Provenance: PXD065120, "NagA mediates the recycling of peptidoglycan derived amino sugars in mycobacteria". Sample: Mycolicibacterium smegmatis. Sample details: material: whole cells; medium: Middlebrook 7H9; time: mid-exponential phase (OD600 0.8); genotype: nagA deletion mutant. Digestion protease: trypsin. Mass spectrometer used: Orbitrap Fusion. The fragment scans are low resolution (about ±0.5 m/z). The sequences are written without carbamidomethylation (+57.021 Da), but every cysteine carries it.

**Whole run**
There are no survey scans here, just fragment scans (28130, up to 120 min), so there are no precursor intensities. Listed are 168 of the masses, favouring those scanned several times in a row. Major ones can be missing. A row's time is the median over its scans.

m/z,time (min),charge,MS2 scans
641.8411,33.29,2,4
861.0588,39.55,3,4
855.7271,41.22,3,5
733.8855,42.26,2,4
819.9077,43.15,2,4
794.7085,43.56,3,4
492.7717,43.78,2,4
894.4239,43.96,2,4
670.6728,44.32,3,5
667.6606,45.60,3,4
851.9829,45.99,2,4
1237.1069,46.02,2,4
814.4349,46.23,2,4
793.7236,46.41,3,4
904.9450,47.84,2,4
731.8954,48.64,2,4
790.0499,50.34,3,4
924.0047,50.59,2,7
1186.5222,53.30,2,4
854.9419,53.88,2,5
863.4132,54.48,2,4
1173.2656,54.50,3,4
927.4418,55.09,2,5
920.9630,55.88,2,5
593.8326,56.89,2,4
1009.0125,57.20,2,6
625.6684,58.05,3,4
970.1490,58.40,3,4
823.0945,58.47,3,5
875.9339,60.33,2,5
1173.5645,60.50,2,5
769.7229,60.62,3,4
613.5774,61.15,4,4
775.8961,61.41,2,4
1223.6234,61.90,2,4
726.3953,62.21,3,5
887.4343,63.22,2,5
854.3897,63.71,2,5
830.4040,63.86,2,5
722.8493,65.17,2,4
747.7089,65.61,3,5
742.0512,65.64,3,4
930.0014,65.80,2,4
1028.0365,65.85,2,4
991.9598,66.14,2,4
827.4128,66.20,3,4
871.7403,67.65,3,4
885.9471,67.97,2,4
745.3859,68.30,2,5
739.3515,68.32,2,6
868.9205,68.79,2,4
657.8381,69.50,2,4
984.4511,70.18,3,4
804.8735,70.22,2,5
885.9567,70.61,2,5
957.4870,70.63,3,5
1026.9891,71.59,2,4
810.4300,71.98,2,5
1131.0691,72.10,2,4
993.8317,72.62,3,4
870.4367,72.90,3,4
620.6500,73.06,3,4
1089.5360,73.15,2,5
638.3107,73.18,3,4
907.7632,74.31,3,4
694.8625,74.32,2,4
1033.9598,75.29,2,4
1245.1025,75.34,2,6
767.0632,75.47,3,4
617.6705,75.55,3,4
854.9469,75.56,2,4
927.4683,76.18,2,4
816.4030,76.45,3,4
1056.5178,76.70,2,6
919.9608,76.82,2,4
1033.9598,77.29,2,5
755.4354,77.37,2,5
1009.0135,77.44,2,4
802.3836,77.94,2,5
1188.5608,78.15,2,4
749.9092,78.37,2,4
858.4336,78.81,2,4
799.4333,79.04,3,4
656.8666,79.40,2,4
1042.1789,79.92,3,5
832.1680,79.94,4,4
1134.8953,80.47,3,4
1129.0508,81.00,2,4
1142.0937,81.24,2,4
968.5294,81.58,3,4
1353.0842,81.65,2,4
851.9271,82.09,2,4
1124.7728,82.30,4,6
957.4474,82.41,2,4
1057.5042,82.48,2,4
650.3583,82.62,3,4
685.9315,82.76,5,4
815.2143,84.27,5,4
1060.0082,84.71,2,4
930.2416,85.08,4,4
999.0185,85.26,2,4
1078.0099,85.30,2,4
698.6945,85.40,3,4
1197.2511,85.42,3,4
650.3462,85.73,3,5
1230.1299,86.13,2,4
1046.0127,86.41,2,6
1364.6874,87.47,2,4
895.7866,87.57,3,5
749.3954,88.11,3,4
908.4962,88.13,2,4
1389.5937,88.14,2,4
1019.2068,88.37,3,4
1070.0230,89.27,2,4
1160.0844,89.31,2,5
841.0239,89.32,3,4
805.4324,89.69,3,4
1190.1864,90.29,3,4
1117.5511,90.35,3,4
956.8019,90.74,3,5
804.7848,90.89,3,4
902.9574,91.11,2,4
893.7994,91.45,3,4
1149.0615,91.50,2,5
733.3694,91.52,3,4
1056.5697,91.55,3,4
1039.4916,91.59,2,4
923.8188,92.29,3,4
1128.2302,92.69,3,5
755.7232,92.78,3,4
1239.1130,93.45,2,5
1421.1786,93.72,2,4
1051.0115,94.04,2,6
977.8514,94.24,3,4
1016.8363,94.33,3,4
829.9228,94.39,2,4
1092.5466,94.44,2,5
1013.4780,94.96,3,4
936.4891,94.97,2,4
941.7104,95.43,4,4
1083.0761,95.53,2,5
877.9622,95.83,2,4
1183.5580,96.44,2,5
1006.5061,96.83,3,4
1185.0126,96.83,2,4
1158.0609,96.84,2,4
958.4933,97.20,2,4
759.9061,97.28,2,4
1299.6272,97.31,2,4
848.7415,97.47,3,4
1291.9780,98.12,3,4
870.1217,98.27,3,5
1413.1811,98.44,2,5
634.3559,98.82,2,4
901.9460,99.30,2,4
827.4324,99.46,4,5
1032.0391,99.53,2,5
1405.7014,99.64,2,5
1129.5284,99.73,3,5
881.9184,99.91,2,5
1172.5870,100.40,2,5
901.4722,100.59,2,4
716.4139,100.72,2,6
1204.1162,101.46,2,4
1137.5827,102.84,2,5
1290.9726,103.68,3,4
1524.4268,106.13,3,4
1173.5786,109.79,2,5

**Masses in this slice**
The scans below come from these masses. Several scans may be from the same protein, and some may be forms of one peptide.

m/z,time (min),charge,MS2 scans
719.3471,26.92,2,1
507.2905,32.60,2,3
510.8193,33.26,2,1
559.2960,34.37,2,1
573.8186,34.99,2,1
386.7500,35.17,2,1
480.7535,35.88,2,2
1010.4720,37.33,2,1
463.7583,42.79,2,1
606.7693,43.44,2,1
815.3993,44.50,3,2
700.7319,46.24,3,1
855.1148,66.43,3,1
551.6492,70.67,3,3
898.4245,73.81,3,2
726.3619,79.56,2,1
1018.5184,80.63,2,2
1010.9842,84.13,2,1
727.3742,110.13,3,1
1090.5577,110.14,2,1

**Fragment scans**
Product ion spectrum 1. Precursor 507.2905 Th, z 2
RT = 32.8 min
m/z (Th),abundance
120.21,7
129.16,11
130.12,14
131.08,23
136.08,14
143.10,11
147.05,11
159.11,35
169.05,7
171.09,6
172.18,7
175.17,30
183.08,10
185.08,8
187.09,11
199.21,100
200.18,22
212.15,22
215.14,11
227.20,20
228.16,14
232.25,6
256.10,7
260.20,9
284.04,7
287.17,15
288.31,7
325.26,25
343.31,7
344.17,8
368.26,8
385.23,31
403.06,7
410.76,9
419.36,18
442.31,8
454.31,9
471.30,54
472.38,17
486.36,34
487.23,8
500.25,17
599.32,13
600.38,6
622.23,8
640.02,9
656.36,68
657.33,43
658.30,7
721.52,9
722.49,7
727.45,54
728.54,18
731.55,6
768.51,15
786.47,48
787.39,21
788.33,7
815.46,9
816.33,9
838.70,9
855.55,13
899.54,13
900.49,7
Shortlist:
  SAQAGLTPLR	99%
Source protein: dTDP-4-dehydrorhamnose reductase (rmlD, A0QTF8)
Annotation: 131.08 = a2 | 159.11 = b2 | 175.17 = y1 | 287.17 = b3 | 368.26 = y3-NH3 | 385.23 = y3 | 486.36 = y4 | 487.23 = y4 iso1 | 599.32 = y5 | 600.38 = y5 iso1 | 656.36 = y6 | 727.45 = y7 | 728.54 = y7 iso1 | 855.55 = y8

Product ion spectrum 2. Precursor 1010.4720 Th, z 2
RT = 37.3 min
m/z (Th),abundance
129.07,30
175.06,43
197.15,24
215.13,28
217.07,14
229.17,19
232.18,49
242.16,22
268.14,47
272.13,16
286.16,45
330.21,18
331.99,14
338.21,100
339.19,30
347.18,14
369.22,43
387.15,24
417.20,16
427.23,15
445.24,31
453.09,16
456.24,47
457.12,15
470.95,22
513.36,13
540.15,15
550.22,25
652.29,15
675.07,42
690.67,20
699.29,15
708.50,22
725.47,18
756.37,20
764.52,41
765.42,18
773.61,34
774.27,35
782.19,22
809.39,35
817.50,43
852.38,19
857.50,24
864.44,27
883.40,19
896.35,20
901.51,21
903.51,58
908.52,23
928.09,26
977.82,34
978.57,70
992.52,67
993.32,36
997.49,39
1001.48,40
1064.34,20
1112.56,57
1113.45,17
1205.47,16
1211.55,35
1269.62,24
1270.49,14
Shortlist:
  (ac)-ATATSPTHVDSTTSGNQFR	99%
Source protein: Integral membrane protein (MSMEI_1494, I7FYD3)
Annotation: 175.06 = y1 | 197.15 = b2-H2O | 215.13 = b2 | 268.14 = b3-H2O | 286.16 = b3 | 369.22 = b4-H2O | 387.15 = b4 | 456.24 = b5-H2O | 457.12 = b5-H2O iso1 | 675.07 = y12++ | 708.50 = y6 | 725.47 = y13++ | 809.39 = y7 or b8 | 817.50 = y15++ | 903.51 = y17++ | 908.52 = b9 | 997.49 = y9 | 1001.48 = p-H2O++ | 1112.56 = y10 | 1113.45 = y10 iso1 | 1211.55 = y11

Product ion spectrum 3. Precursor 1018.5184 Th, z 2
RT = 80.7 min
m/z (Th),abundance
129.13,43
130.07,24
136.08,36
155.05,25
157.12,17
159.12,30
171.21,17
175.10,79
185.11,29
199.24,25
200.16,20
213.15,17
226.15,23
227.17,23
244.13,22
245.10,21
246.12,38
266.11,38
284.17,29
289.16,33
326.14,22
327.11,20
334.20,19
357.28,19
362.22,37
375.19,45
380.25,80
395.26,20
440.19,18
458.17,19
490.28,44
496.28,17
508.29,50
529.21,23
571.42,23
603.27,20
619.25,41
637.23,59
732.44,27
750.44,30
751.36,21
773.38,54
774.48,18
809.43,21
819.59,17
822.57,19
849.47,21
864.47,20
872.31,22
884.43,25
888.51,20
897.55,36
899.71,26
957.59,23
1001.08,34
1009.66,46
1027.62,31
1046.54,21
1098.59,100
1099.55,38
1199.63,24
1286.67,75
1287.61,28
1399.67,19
Shortlist:
  ELHQEISTPLDAVIDEAR	99%
Source protein: Mucin (MSMEI_4295, I7GC30)
Annotation: 157.12 = y1-H2O | 175.10 = y1 | 226.15 = b2-NH3 | 246.12 = y2 | 357.28 = y3-H2O | 362.22 = b3-H2O | 375.19 = y3 | 380.25 = b3 | 490.28 = y4 or b4-H2O | 508.29 = b4 | 603.27 = y5 | 619.25 = b5-H2O | 637.23 = b5 | 732.44 = b6-H2O | 750.44 = b6 | 773.38 = y7 | 774.48 = y7 iso1 | 809.43 = a7 | 888.51 = y8 | 897.55 = y16++ | 1009.66 = p-H2O++ | 1098.59 = y10 | 1099.55 = y10 iso1 | 1199.63 = y11 | 1286.67 = y12 | 1287.61 = y12 iso1 | 1399.67 = y13

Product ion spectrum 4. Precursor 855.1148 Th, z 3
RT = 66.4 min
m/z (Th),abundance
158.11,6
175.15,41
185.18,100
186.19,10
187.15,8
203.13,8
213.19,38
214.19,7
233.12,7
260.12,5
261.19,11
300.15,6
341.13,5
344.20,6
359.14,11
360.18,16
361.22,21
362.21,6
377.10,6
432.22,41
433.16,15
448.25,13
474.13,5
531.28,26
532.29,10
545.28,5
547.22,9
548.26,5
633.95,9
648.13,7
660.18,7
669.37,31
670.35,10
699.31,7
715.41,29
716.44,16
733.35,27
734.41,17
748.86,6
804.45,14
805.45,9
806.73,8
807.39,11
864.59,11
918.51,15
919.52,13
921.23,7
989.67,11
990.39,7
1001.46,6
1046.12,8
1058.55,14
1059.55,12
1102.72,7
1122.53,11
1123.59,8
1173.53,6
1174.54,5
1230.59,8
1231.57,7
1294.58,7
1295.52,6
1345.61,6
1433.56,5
Shortlist:
  M(ox)LVLLHLDGSSDRPATGDPVLAGGR	99%
Source protein: Glycine cleavage T protein (Aminomethyl transferase) (MSMEI_5642, I7G8V2)
Annotation: 158.11 = y1-NH3 | 175.15 = y1 | 233.12 = a2 | 261.19 = b2 | 360.18 = y4 or b3 | 633.95 = y13++ | 669.37 = y7 | 670.35 = y7 iso1 | 807.39 = y17++ | 864.59 = y18++ | 921.23 = y19++ | 989.67 = y20++

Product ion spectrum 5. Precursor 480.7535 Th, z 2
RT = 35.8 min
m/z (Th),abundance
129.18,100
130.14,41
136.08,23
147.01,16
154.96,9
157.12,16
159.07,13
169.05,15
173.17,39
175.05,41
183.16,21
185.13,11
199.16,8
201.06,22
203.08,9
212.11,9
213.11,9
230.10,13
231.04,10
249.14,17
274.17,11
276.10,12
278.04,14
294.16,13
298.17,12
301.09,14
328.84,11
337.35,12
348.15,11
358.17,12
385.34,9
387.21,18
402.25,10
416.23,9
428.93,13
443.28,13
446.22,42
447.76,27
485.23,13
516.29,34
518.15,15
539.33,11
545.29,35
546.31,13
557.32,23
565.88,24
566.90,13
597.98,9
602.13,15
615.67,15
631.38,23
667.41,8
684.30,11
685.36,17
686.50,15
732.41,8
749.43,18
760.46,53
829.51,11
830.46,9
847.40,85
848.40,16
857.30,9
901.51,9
Shortlist:
  LSEDELVR	99%
Source protein: Pantothenate kinase (coaA, A0R2V9)
Annotation: 157.12 = y1-H2O | 173.17 = a2 | 175.05 = y1 | 183.16 = b2-H2O | 201.06 = b2 | 274.17 = y2 | 387.21 = y3 | 516.29 = y4 | 631.38 = y5 | 760.46 = y6 | 847.40 = y7 | 848.40 = y7 iso1

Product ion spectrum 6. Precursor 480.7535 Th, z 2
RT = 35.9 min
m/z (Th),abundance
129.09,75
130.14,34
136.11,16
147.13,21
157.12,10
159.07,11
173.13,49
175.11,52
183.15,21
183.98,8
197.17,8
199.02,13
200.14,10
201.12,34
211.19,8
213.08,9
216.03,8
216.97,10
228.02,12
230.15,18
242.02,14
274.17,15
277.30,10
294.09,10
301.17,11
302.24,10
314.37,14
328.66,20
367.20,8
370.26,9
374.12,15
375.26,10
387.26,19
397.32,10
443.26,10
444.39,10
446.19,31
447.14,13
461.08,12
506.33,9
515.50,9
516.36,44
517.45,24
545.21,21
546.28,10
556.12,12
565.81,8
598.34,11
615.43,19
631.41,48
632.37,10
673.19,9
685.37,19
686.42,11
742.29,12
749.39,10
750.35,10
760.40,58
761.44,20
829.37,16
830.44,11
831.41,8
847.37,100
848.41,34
Same precursor as scan 5 and at about the same time. Shared peaks include that scan's b2, y1, y2, y3, y4, y5, y6 and y7.
Shortlist:
  LSEDELVR	99%
Source protein: Pantothenate kinase (coaA, A0R2V9)
Annotation: 157.12 = y1-H2O | 173.13 = a2 | 175.11 = y1 | 183.15 = b2-H2O | 201.12 = b2 | 274.17 = y2 | 370.26 = y3-NH3 | 387.26 = y3 | 516.36 = y4 | 556.12 = b5-H2O | 631.41 = y5 | 632.37 = y5 iso1 | 760.40 = y6 | 761.44 = y6 iso1 | 829.37 = y7-H2O | 830.44 = y7-H2O iso1 | 847.37 = y7 | 848.41 = y7 iso1

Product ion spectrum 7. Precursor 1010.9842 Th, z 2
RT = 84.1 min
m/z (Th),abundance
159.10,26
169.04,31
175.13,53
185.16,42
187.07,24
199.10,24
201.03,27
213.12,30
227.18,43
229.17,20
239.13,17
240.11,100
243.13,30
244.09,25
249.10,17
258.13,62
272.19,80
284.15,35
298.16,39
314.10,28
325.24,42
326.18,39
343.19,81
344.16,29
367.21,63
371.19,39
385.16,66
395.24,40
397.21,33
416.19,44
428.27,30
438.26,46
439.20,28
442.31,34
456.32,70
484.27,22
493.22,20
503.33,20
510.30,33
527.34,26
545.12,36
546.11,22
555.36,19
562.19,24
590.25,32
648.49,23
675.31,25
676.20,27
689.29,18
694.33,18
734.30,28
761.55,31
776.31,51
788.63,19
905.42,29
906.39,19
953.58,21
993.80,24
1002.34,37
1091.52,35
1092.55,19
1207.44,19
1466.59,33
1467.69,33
Shortlist:
  VSALLAPYDADEWSSPSGR	99%
Source protein: Acyl-coenzyme A thioesterase THEM4 (MSMEI_2855, I7G9X3)
Annotation: 169.04 = b2-H2O | 175.13 = y1 | 187.07 = b2 | 240.11 = b3-H2O | 258.13 = b3 | 343.19 = a4 | 371.19 = b4 | 416.19 = y4 | 456.32 = a5 | 484.27 = b5 | 503.33 = y5 | 527.34 = a6 | 555.36 = b6 | 590.25 = y6 | 734.30 = y13++ | 776.31 = y7 | 905.42 = y8 | 906.39 = y8 iso1 | 1002.34 = p-H2O++ | 1091.52 = y10 | 1092.55 = y10 iso1 | 1466.59 = y13 | 1467.69 = y13 iso1

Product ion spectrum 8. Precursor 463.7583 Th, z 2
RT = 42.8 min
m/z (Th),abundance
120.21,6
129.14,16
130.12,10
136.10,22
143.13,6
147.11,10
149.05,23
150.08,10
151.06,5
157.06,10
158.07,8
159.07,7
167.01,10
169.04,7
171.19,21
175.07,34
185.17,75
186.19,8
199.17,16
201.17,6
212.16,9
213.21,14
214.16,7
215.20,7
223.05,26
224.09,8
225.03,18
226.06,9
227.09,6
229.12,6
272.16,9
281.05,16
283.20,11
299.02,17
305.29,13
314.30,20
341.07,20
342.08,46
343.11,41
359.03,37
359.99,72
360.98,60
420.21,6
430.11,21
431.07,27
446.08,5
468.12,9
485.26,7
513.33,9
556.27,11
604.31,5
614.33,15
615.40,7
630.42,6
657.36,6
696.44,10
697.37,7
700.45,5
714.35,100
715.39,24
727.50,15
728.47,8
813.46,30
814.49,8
Shortlist:
  IVGTAYFR	99%
Source protein: Acyl-coenzyme A thioesterase THEM4 (MSMEI_2855, I7G9X3)
Annotation: 120.21 = immonium F | 136.10 = immonium Y | 157.06 = y1-H2O | 175.07 = y1 | 185.17 = a2 | 213.21 = b2 | 485.26 = y3 | 556.27 = y4 | 657.36 = y5 | 696.44 = y6-H2O | 714.35 = y6 | 715.39 = y6 iso1 | 813.46 = y7 | 814.49 = y7 iso1

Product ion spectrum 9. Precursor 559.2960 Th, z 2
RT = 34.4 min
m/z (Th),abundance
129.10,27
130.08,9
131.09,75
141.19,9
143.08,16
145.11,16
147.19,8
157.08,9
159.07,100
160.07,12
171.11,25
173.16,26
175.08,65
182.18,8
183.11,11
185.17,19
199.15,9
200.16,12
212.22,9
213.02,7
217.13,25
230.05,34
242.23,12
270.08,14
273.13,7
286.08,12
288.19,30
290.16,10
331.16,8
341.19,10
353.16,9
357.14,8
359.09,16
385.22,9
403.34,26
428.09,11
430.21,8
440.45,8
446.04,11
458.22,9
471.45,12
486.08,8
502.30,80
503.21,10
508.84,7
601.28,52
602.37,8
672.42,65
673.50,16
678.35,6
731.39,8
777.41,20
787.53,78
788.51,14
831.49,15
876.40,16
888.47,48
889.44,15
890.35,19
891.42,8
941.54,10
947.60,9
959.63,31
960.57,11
Shortlist:
  SAATDAVVIDR	99%
Source protein: Glycine cleavage T protein (Aminomethyl transferase) (MSMEI_5642, I7G8V2)
Annotation: 131.09 = a2 | 157.08 = y1-H2O | 159.07 = b2 | 175.08 = y1 | 230.05 = b3 | 273.13 = y2-NH3 | 290.16 = y2 | 331.16 = b4 | 385.22 = y3-H2O or y7-H2O++ | 403.34 = y3 | 428.09 = b5-H2O | 502.30 = y4 | 503.21 = y4 iso1 | 601.28 = y5 | 602.37 = y5 iso1 | 672.42 = y6 | 673.50 = y6 iso1 | 787.53 = y7 | 788.51 = y7 iso1 | 888.47 = y8 | 889.44 = y8 iso1 | 941.54 = y9-H2O | 959.63 = y9 | 960.57 = y9 iso1

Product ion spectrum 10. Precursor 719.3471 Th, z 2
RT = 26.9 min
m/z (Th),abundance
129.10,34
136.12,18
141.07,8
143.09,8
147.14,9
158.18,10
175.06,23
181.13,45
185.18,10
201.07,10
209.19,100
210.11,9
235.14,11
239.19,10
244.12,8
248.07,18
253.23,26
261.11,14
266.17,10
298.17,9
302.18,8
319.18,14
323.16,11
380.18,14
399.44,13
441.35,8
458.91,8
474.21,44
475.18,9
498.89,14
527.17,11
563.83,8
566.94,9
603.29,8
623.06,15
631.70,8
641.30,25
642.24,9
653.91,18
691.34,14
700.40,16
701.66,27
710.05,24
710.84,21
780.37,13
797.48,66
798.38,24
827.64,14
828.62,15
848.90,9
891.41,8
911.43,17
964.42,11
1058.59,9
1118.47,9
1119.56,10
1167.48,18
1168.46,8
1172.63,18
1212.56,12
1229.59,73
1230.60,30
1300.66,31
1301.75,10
Shortlist:
  HAGGGFNPPEPTTR	99%
Source protein: Acyl-coenzyme A thioesterase THEM4 (MSMEI_2855, I7G9X3)
Annotation: 175.06 = y1 | 181.13 = a2 | 209.19 = b2 | 248.07 = b3-H2O | 266.17 = b3 | 323.16 = b4 | 380.18 = b5 | 399.44 = y7++ | 474.21 = y4 | 475.18 = y4 iso1 | 527.17 = b6 | 603.29 = y5 | 641.30 = b7 | 642.24 = b7 iso1 | 700.40 = y6 | 780.37 = y7-NH3 | 797.48 = y7 | 798.38 = y7 iso1 | 911.43 = y8 | 964.42 = b10 | 1058.59 = y9 | 1172.63 = y11 | 1212.56 = y12-NH3 | 1229.59 = y12 | 1230.60 = y12 iso1 | 1300.66 = y13 | 1301.75 = y13 iso1

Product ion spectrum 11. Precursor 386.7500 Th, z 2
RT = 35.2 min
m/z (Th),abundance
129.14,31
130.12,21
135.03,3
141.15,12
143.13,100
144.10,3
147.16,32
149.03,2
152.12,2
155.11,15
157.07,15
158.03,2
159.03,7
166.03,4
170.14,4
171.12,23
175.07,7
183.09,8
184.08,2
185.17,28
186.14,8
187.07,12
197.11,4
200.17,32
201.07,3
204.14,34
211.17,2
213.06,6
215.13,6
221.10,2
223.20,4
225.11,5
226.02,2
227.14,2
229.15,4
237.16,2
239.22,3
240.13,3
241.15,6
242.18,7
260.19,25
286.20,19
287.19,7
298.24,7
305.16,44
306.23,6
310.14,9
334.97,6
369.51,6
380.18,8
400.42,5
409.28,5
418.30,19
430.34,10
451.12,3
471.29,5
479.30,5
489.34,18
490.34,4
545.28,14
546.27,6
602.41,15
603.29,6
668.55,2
Shortlist:
  AVLALTGK	99%
Source protein: Glycine cleavage T protein (Aminomethyl transferase) (MSMEI_5642, I7G8V2)
Annotation: 129.14 = y1-H2O | 143.13 = a2 | 147.16 = y1 | 171.12 = b2 | 187.07 = y2-NH3 | 204.14 = y2 | 305.16 = y3 | 418.30 = y4 | 471.29 = y5-H2O | 489.34 = y5 | 490.34 = y5 iso1 | 602.41 = y6 | 603.29 = y6 iso1

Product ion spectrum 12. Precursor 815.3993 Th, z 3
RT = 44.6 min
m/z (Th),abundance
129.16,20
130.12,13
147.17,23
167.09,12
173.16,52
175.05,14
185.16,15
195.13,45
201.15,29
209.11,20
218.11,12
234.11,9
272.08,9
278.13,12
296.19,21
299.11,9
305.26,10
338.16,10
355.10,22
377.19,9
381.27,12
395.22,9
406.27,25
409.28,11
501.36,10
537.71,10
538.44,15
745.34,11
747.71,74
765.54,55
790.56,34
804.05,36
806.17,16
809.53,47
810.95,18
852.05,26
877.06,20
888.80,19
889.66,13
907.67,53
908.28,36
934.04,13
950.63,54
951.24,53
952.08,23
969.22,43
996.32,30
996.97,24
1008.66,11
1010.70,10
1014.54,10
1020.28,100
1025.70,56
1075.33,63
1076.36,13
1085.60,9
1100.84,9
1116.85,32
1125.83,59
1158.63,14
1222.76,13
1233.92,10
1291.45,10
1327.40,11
Shortlist:
  GHTVLALTSSQCDITDEDAVRR	90%
Source protein: dTDP-4-dehydrorhamnose reductase (rmlD, A0QTF8)
Annotation: 167.09 = a2 | 175.05 = y1 | 195.13 = b2 | 278.13 = b3-H2O | 296.19 = b3 | 377.19 = b4-H2O | 395.22 = b4 | 501.36 = y4 | 745.34 = y6 | 809.53 = p-H2O+++ | 877.06 = y15++ | 969.22 = y17++ | 1025.70 = y18++ | 1075.33 = y19++ | 1125.83 = y20++

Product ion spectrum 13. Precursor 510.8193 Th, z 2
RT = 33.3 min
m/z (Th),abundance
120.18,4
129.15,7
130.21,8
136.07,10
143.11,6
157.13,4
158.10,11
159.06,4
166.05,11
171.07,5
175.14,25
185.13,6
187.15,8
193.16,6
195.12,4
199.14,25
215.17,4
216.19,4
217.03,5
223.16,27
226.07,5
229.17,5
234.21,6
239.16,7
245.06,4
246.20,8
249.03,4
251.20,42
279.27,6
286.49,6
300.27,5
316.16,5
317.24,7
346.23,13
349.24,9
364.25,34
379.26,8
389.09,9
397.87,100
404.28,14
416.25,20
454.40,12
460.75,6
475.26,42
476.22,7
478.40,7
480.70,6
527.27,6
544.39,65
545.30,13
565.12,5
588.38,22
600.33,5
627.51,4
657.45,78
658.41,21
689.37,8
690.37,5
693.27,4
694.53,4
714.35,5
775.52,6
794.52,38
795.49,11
Shortlist:
  LIHLQVAAR	99%
Source protein: Pantothenate kinase (coaA, A0R2V9)
Annotation: 157.13 = y1-H2O | 158.10 = y1-NH3 | 175.14 = y1 | 199.14 = a2 | 229.17 = y2-NH3 | 246.20 = y2 | 300.27 = y3-NH3 | 317.24 = y3 | 346.23 = b3-H2O | 364.25 = b3 | 397.87 = y7++ | 416.25 = y4 | 454.40 = y8++ | 544.39 = y5 | 545.30 = y5 iso1 | 588.38 = b5-NH3 | 657.45 = y6 | 658.41 = y6 iso1 | 775.52 = b7 | 794.52 = y7 | 795.49 = y7 iso1

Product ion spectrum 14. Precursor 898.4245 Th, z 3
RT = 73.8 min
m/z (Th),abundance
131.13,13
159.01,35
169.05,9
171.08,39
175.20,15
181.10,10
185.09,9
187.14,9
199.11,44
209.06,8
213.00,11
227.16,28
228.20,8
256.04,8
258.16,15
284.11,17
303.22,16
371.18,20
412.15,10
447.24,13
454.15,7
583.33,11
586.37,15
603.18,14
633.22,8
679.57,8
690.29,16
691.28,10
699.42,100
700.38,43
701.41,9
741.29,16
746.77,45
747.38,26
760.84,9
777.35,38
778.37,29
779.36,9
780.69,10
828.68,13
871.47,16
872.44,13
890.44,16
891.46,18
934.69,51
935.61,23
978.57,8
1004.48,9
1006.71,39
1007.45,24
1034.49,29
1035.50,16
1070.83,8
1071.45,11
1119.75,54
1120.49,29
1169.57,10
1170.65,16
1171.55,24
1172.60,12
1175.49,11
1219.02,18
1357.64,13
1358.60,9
Shortlist:
  SAVPTPEGSPDAGAVWHYGDPLGEQR	99%
Source protein: Glycine cleavage T protein (Aminomethyl transferase) (MSMEI_5642, I7G8V2)
Annotation: 131.13 = a2 | 175.20 = y1 | 258.16 = b3 | 303.22 = y2 | 586.37 = y10++ | 679.57 = y11++ | 699.42 = y6 | 700.38 = y6 iso1 | 746.77 = y21+++ | 780.69 = y22+++ | 828.68 = y15++ | 871.47 = y8 | 934.69 = y17++ | 1006.71 = y19++ | 1034.49 = y9 | 1035.50 = y9 iso1 | 1071.45 = y20++ | 1119.75 = y21++ | 1171.55 = y10 | 1172.60 = y10 iso1 | 1219.02 = y23++ | 1357.64 = y11 | 1358.60 = y11 iso1

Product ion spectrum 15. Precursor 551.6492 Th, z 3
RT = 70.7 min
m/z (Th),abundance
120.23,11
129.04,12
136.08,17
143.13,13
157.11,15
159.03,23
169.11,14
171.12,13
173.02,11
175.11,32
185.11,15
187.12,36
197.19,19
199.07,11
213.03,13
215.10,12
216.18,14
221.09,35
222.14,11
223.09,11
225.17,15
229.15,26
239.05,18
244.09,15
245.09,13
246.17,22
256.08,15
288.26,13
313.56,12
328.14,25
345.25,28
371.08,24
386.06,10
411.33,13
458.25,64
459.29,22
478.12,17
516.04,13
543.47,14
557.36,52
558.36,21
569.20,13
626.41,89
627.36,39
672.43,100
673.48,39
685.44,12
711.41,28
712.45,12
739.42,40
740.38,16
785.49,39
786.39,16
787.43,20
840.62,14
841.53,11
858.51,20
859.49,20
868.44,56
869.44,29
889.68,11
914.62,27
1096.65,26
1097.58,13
Shortlist:
  RVPSEGLELDVLVAR	99%
Source protein: Glycine cleavage T protein (Aminomethyl transferase) (MSMEI_5642, I7G8V2)
Annotation: 129.04 = a1 or b2++ | 157.11 = y1-H2O | 175.11 = y1 | 221.09 = b4++ | 229.15 = y2-NH3 | 246.17 = y2 | 345.25 = y3 | 458.25 = y4 | 459.29 = y4 iso1 | 557.36 = y5 | 558.36 = y5 iso1 | 626.41 = b6 | 627.36 = b6 iso1 | 672.43 = y6 | 673.48 = y6 iso1 | 739.42 = b7 | 740.38 = b7 iso1 | 785.49 = y7 | 786.39 = y7 iso1 | 868.44 = b8 | 869.44 = b8 iso1 | 914.62 = y8 | 1096.65 = b10 | 1097.58 = b10 iso1

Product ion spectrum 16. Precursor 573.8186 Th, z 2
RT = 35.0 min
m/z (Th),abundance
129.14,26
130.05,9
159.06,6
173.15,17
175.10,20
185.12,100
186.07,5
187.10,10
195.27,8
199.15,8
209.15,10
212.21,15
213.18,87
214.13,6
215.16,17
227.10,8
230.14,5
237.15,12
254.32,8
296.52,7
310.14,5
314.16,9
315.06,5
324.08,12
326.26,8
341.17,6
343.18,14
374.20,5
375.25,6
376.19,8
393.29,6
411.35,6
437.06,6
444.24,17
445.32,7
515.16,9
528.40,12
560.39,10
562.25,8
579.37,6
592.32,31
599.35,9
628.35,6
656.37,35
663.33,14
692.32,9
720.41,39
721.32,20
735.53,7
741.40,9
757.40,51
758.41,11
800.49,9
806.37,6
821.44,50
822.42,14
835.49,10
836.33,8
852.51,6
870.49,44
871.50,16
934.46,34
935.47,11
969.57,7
Shortlist:
  IVITGAGGM(ox)VGR	99%
Source protein: dTDP-4-dehydrorhamnose reductase (rmlD, A0QTF8)
Annotation: 175.10 = y1 | 185.12 = a2 | 195.27 = b2-H2O | 213.18 = b2 | 215.16 = y2-NH3 | 314.16 = y3-NH3 | 326.26 = b3 | 411.35 = y9++ | 592.32 = y6 | 663.33 = y7 | 720.41 = y8 | 721.32 = y8 iso1 | 821.44 = y9 | 822.42 = y9 iso1 | 934.46 = y10 | 935.47 = y10 iso1

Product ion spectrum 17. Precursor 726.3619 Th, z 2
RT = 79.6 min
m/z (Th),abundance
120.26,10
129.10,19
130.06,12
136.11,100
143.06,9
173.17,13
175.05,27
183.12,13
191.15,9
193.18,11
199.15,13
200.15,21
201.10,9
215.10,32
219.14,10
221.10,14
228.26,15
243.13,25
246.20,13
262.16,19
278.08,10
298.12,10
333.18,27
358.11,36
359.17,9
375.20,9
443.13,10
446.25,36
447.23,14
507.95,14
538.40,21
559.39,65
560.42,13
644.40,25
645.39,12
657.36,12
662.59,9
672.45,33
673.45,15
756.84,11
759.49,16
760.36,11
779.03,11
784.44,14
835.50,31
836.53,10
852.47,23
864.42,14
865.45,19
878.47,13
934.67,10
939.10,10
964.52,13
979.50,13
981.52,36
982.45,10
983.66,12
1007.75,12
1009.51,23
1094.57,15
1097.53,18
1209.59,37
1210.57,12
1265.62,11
Shortlist:
  IEDIEQWYISR	99%
Source protein: Pantothenate kinase (coaA, A0R2V9)
Annotation: 136.11 = immonium Y | 175.05 = y1 | 215.10 = a2 | 243.13 = b2 | 262.16 = y2 | 358.11 = b3 | 359.17 = b3 iso1 | 375.20 = y3 | 538.40 = y4 | 852.47 = y6 | 981.52 = y7 | 982.45 = y7 iso1 | 1094.57 = y8 | 1209.59 = y9 | 1210.57 = y9 iso1

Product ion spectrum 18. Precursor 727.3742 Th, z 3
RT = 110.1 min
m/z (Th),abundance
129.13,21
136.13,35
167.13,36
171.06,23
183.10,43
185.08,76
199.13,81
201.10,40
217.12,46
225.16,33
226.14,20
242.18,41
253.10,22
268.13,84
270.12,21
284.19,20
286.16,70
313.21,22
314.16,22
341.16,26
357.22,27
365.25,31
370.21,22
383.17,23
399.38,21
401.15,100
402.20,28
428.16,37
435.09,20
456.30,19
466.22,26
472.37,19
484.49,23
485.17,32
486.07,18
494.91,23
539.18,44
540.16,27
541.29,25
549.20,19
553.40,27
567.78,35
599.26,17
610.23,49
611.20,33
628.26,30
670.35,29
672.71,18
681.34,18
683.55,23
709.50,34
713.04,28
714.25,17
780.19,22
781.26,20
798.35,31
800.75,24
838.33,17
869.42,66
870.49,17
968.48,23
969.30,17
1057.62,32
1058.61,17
Shortlist:
  EALQDAVAAVVGATTDGPLPSTP	90%
Source protein: dTDP-4-dehydrorhamnose reductase (rmlD, A0QTF8)
Annotation: 201.10 = b2 | 217.12 = y2 | 286.16 = a3 | 314.16 = b3 | 383.17 = y4-H2O | 401.15 = y4 | 402.20 = y4 iso1 | 539.18 = b5-H2O | 610.23 = b6-H2O | 628.26 = b6 | 798.35 = b8 | 869.42 = b9 | 870.49 = b9 iso1 | 968.48 = b10 | 969.30 = b10 iso1

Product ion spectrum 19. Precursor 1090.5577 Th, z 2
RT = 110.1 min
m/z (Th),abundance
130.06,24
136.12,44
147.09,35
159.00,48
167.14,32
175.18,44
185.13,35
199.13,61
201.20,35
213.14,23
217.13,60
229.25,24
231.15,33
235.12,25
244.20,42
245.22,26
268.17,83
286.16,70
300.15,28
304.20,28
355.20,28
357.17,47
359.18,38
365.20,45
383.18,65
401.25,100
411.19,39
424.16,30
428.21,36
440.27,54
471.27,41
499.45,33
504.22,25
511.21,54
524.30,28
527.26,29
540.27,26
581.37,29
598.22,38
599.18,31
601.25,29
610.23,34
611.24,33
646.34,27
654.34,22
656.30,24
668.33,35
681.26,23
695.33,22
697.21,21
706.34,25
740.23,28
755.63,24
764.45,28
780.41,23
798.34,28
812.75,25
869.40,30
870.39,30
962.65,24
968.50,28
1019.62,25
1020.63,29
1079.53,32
Same neutral mass as scan 18, in a different charge state and at about the same time. Shared peaks include that scan's b2, b8, b9, b10, y2 and y4.
Shortlist:
  EALQDAVAAVVGATTDGPLPSTP	90%
Source protein: dTDP-4-dehydrorhamnose reductase (rmlD, A0QTF8)
Annotation: 201.20 = b2 | 217.13 = y2 | 286.16 = a3 | 304.20 = y3 | 401.25 = y4 | 424.16 = b4-H2O | 540.27 = b5-NH3 | 610.23 = b6-H2O | 668.33 = y7 | 780.41 = b8-H2O | 798.34 = b8 | 869.40 = b9 | 968.50 = b10

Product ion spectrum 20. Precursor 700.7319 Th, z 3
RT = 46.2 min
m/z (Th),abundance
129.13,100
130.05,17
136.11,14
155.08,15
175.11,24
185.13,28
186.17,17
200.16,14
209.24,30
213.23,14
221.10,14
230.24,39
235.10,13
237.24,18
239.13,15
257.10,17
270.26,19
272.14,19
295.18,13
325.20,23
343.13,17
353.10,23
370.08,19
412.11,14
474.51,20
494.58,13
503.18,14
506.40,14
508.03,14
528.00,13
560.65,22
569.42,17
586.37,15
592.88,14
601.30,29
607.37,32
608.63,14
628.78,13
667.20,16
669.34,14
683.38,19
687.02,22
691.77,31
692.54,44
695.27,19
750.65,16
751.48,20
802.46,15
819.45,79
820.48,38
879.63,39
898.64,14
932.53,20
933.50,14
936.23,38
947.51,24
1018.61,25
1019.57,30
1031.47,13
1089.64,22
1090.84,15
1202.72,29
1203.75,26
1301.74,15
Shortlist:
  TKLAGEQAVLAAKPDAYVVR	99%
Source protein: dTDP-4-dehydrorhamnose reductase (rmlD, A0QTF8)
Annotation: 136.11 = immonium Y | 175.11 = y1 | 230.24 = b2 | 325.20 = b3-H2O | 343.13 = b3 | 474.51 = y8++ | 506.40 = b10++ | 592.88 = y11-H2O++ | 607.37 = y5 | 687.02 = y13++ | 802.46 = y7-NH3 | 819.45 = y7 | 820.48 = y7 iso1 | 879.63 = y17++ | 898.64 = b9 | 936.23 = y18++ | 947.51 = y8 | 1018.61 = y9 | 1089.64 = y10 | 1090.84 = y10 iso1 | 1202.72 = y11 | 1203.75 = y11 iso1 | 1301.74 = y12

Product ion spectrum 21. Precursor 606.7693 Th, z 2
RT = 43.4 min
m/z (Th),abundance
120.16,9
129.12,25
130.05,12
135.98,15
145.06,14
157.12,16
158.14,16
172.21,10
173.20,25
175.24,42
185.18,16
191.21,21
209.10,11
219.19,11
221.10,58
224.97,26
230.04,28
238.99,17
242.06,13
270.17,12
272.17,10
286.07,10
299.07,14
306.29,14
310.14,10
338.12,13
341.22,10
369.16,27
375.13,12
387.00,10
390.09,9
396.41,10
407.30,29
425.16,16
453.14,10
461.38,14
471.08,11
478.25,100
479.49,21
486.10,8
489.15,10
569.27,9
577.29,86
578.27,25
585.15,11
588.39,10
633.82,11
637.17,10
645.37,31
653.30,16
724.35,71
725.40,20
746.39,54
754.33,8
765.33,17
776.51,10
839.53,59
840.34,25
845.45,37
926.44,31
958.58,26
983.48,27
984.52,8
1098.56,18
Shortlist:
  GGDGSDFVATMR	99%
Source protein: dTDP-4-dehydrorhamnose reductase (rmlD, A0QTF8)
Annotation: 120.16 = immonium F | 157.12 = y1-H2O | 175.24 = y1 | 230.04 = b3 | 306.29 = y2 | 407.30 = y3 | 471.08 = b6-H2O | 478.25 = y4 | 489.15 = b6 | 577.29 = y5 | 578.27 = y5 iso1 | 724.35 = y6 | 725.40 = y6 iso1 | 839.53 = y7 | 840.34 = y7 iso1 | 926.44 = y8 | 983.48 = y9 | 984.52 = y9 iso1 | 1098.56 = y10

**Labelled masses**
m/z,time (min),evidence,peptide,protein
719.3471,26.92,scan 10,HAGGGFNPPEPTTR,Acyl-coenzyme A thioesterase THEM4 (I7G9X3)
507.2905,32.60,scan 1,SAQAGLTPLR,rmlD
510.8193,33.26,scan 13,LIHLQVAAR,coaA
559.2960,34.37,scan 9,SAATDAVVIDR,Glycine cleavage T protein (Aminomethyl transferase) (I7G8V2)
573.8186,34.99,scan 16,IVITGAGGM(ox)VGR,rmlD
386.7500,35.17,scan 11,AVLALTGK,Glycine cleavage T protein (Aminomethyl transferase) (I7G8V2)
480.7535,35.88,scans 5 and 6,LSEDELVR,coaA
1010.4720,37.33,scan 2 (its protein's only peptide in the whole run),(ac)-ATATSPTHVDSTTSGNQFR,Integral membrane protein (I7FYD3) (rests on one peptide)
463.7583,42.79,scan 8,IVGTAYFR,Acyl-coenzyme A thioesterase THEM4 (I7G9X3)
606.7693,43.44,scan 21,GGDGSDFVATMR,rmlD
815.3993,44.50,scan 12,GHTVLALTSSQCDITDEDAVRR,rmlD
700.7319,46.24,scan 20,TKLAGEQAVLAAKPDAYVVR,rmlD
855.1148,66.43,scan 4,M(ox)LVLLHLDGSSDRPATGDPVLAGGR,Glycine cleavage T protein (Aminomethyl transferase) (I7G8V2)
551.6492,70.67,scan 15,RVPSEGLELDVLVAR,Glycine cleavage T protein (Aminomethyl transferase) (I7G8V2)
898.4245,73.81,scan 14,SAVPTPEGSPDAGAVWHYGDPLGEQR,Glycine cleavage T protein (Aminomethyl transferase) (I7G8V2)
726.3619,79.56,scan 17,IEDIEQWYISR,coaA
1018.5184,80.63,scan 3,ELHQEISTPLDAVIDEAR,Mucin (I7GC30)
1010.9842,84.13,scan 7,VSALLAPYDADEWSSPSGR,Acyl-coenzyme A thioesterase THEM4 (I7G9X3)
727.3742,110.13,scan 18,EALQDAVAAVVGATTDGPLPSTP,rmlD
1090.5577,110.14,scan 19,EALQDAVAAVVGATTDGPLPSTP,rmlD

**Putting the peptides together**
- Scans 1, 12, 16, 18, 19, 20 and 21: 6 peptides of dTDP-4-dehydrorhamnose reductase (rmlD, A0QTF8). These scans cover residues 36-47, 57-78, 160-179, 186-197, 292-301 and 305-327 of its 327 residues.
- Scans 4, 9, 11, 14 and 15: 5 peptides of Glycine cleavage T protein (Aminomethyl transferase) (MSMEI_5642, I7G8V2). These scans cover residues 2-38, 42-49, 169-183 and 267-291 of its 359 residues.
- Scans 5, 6, 13 and 17: 3 peptides of Pantothenate kinase (coaA, A0R2V9). These scans cover residues 29-36, 59-67 and 228-238 of its 312 residues.
- Scans 7, 8 and 10: 3 peptides of Acyl-coenzyme A thioesterase THEM4 (MSMEI_2855, I7G9X3). These scans cover residues 24-37, 76-94 and 118-125 of its 222 residues.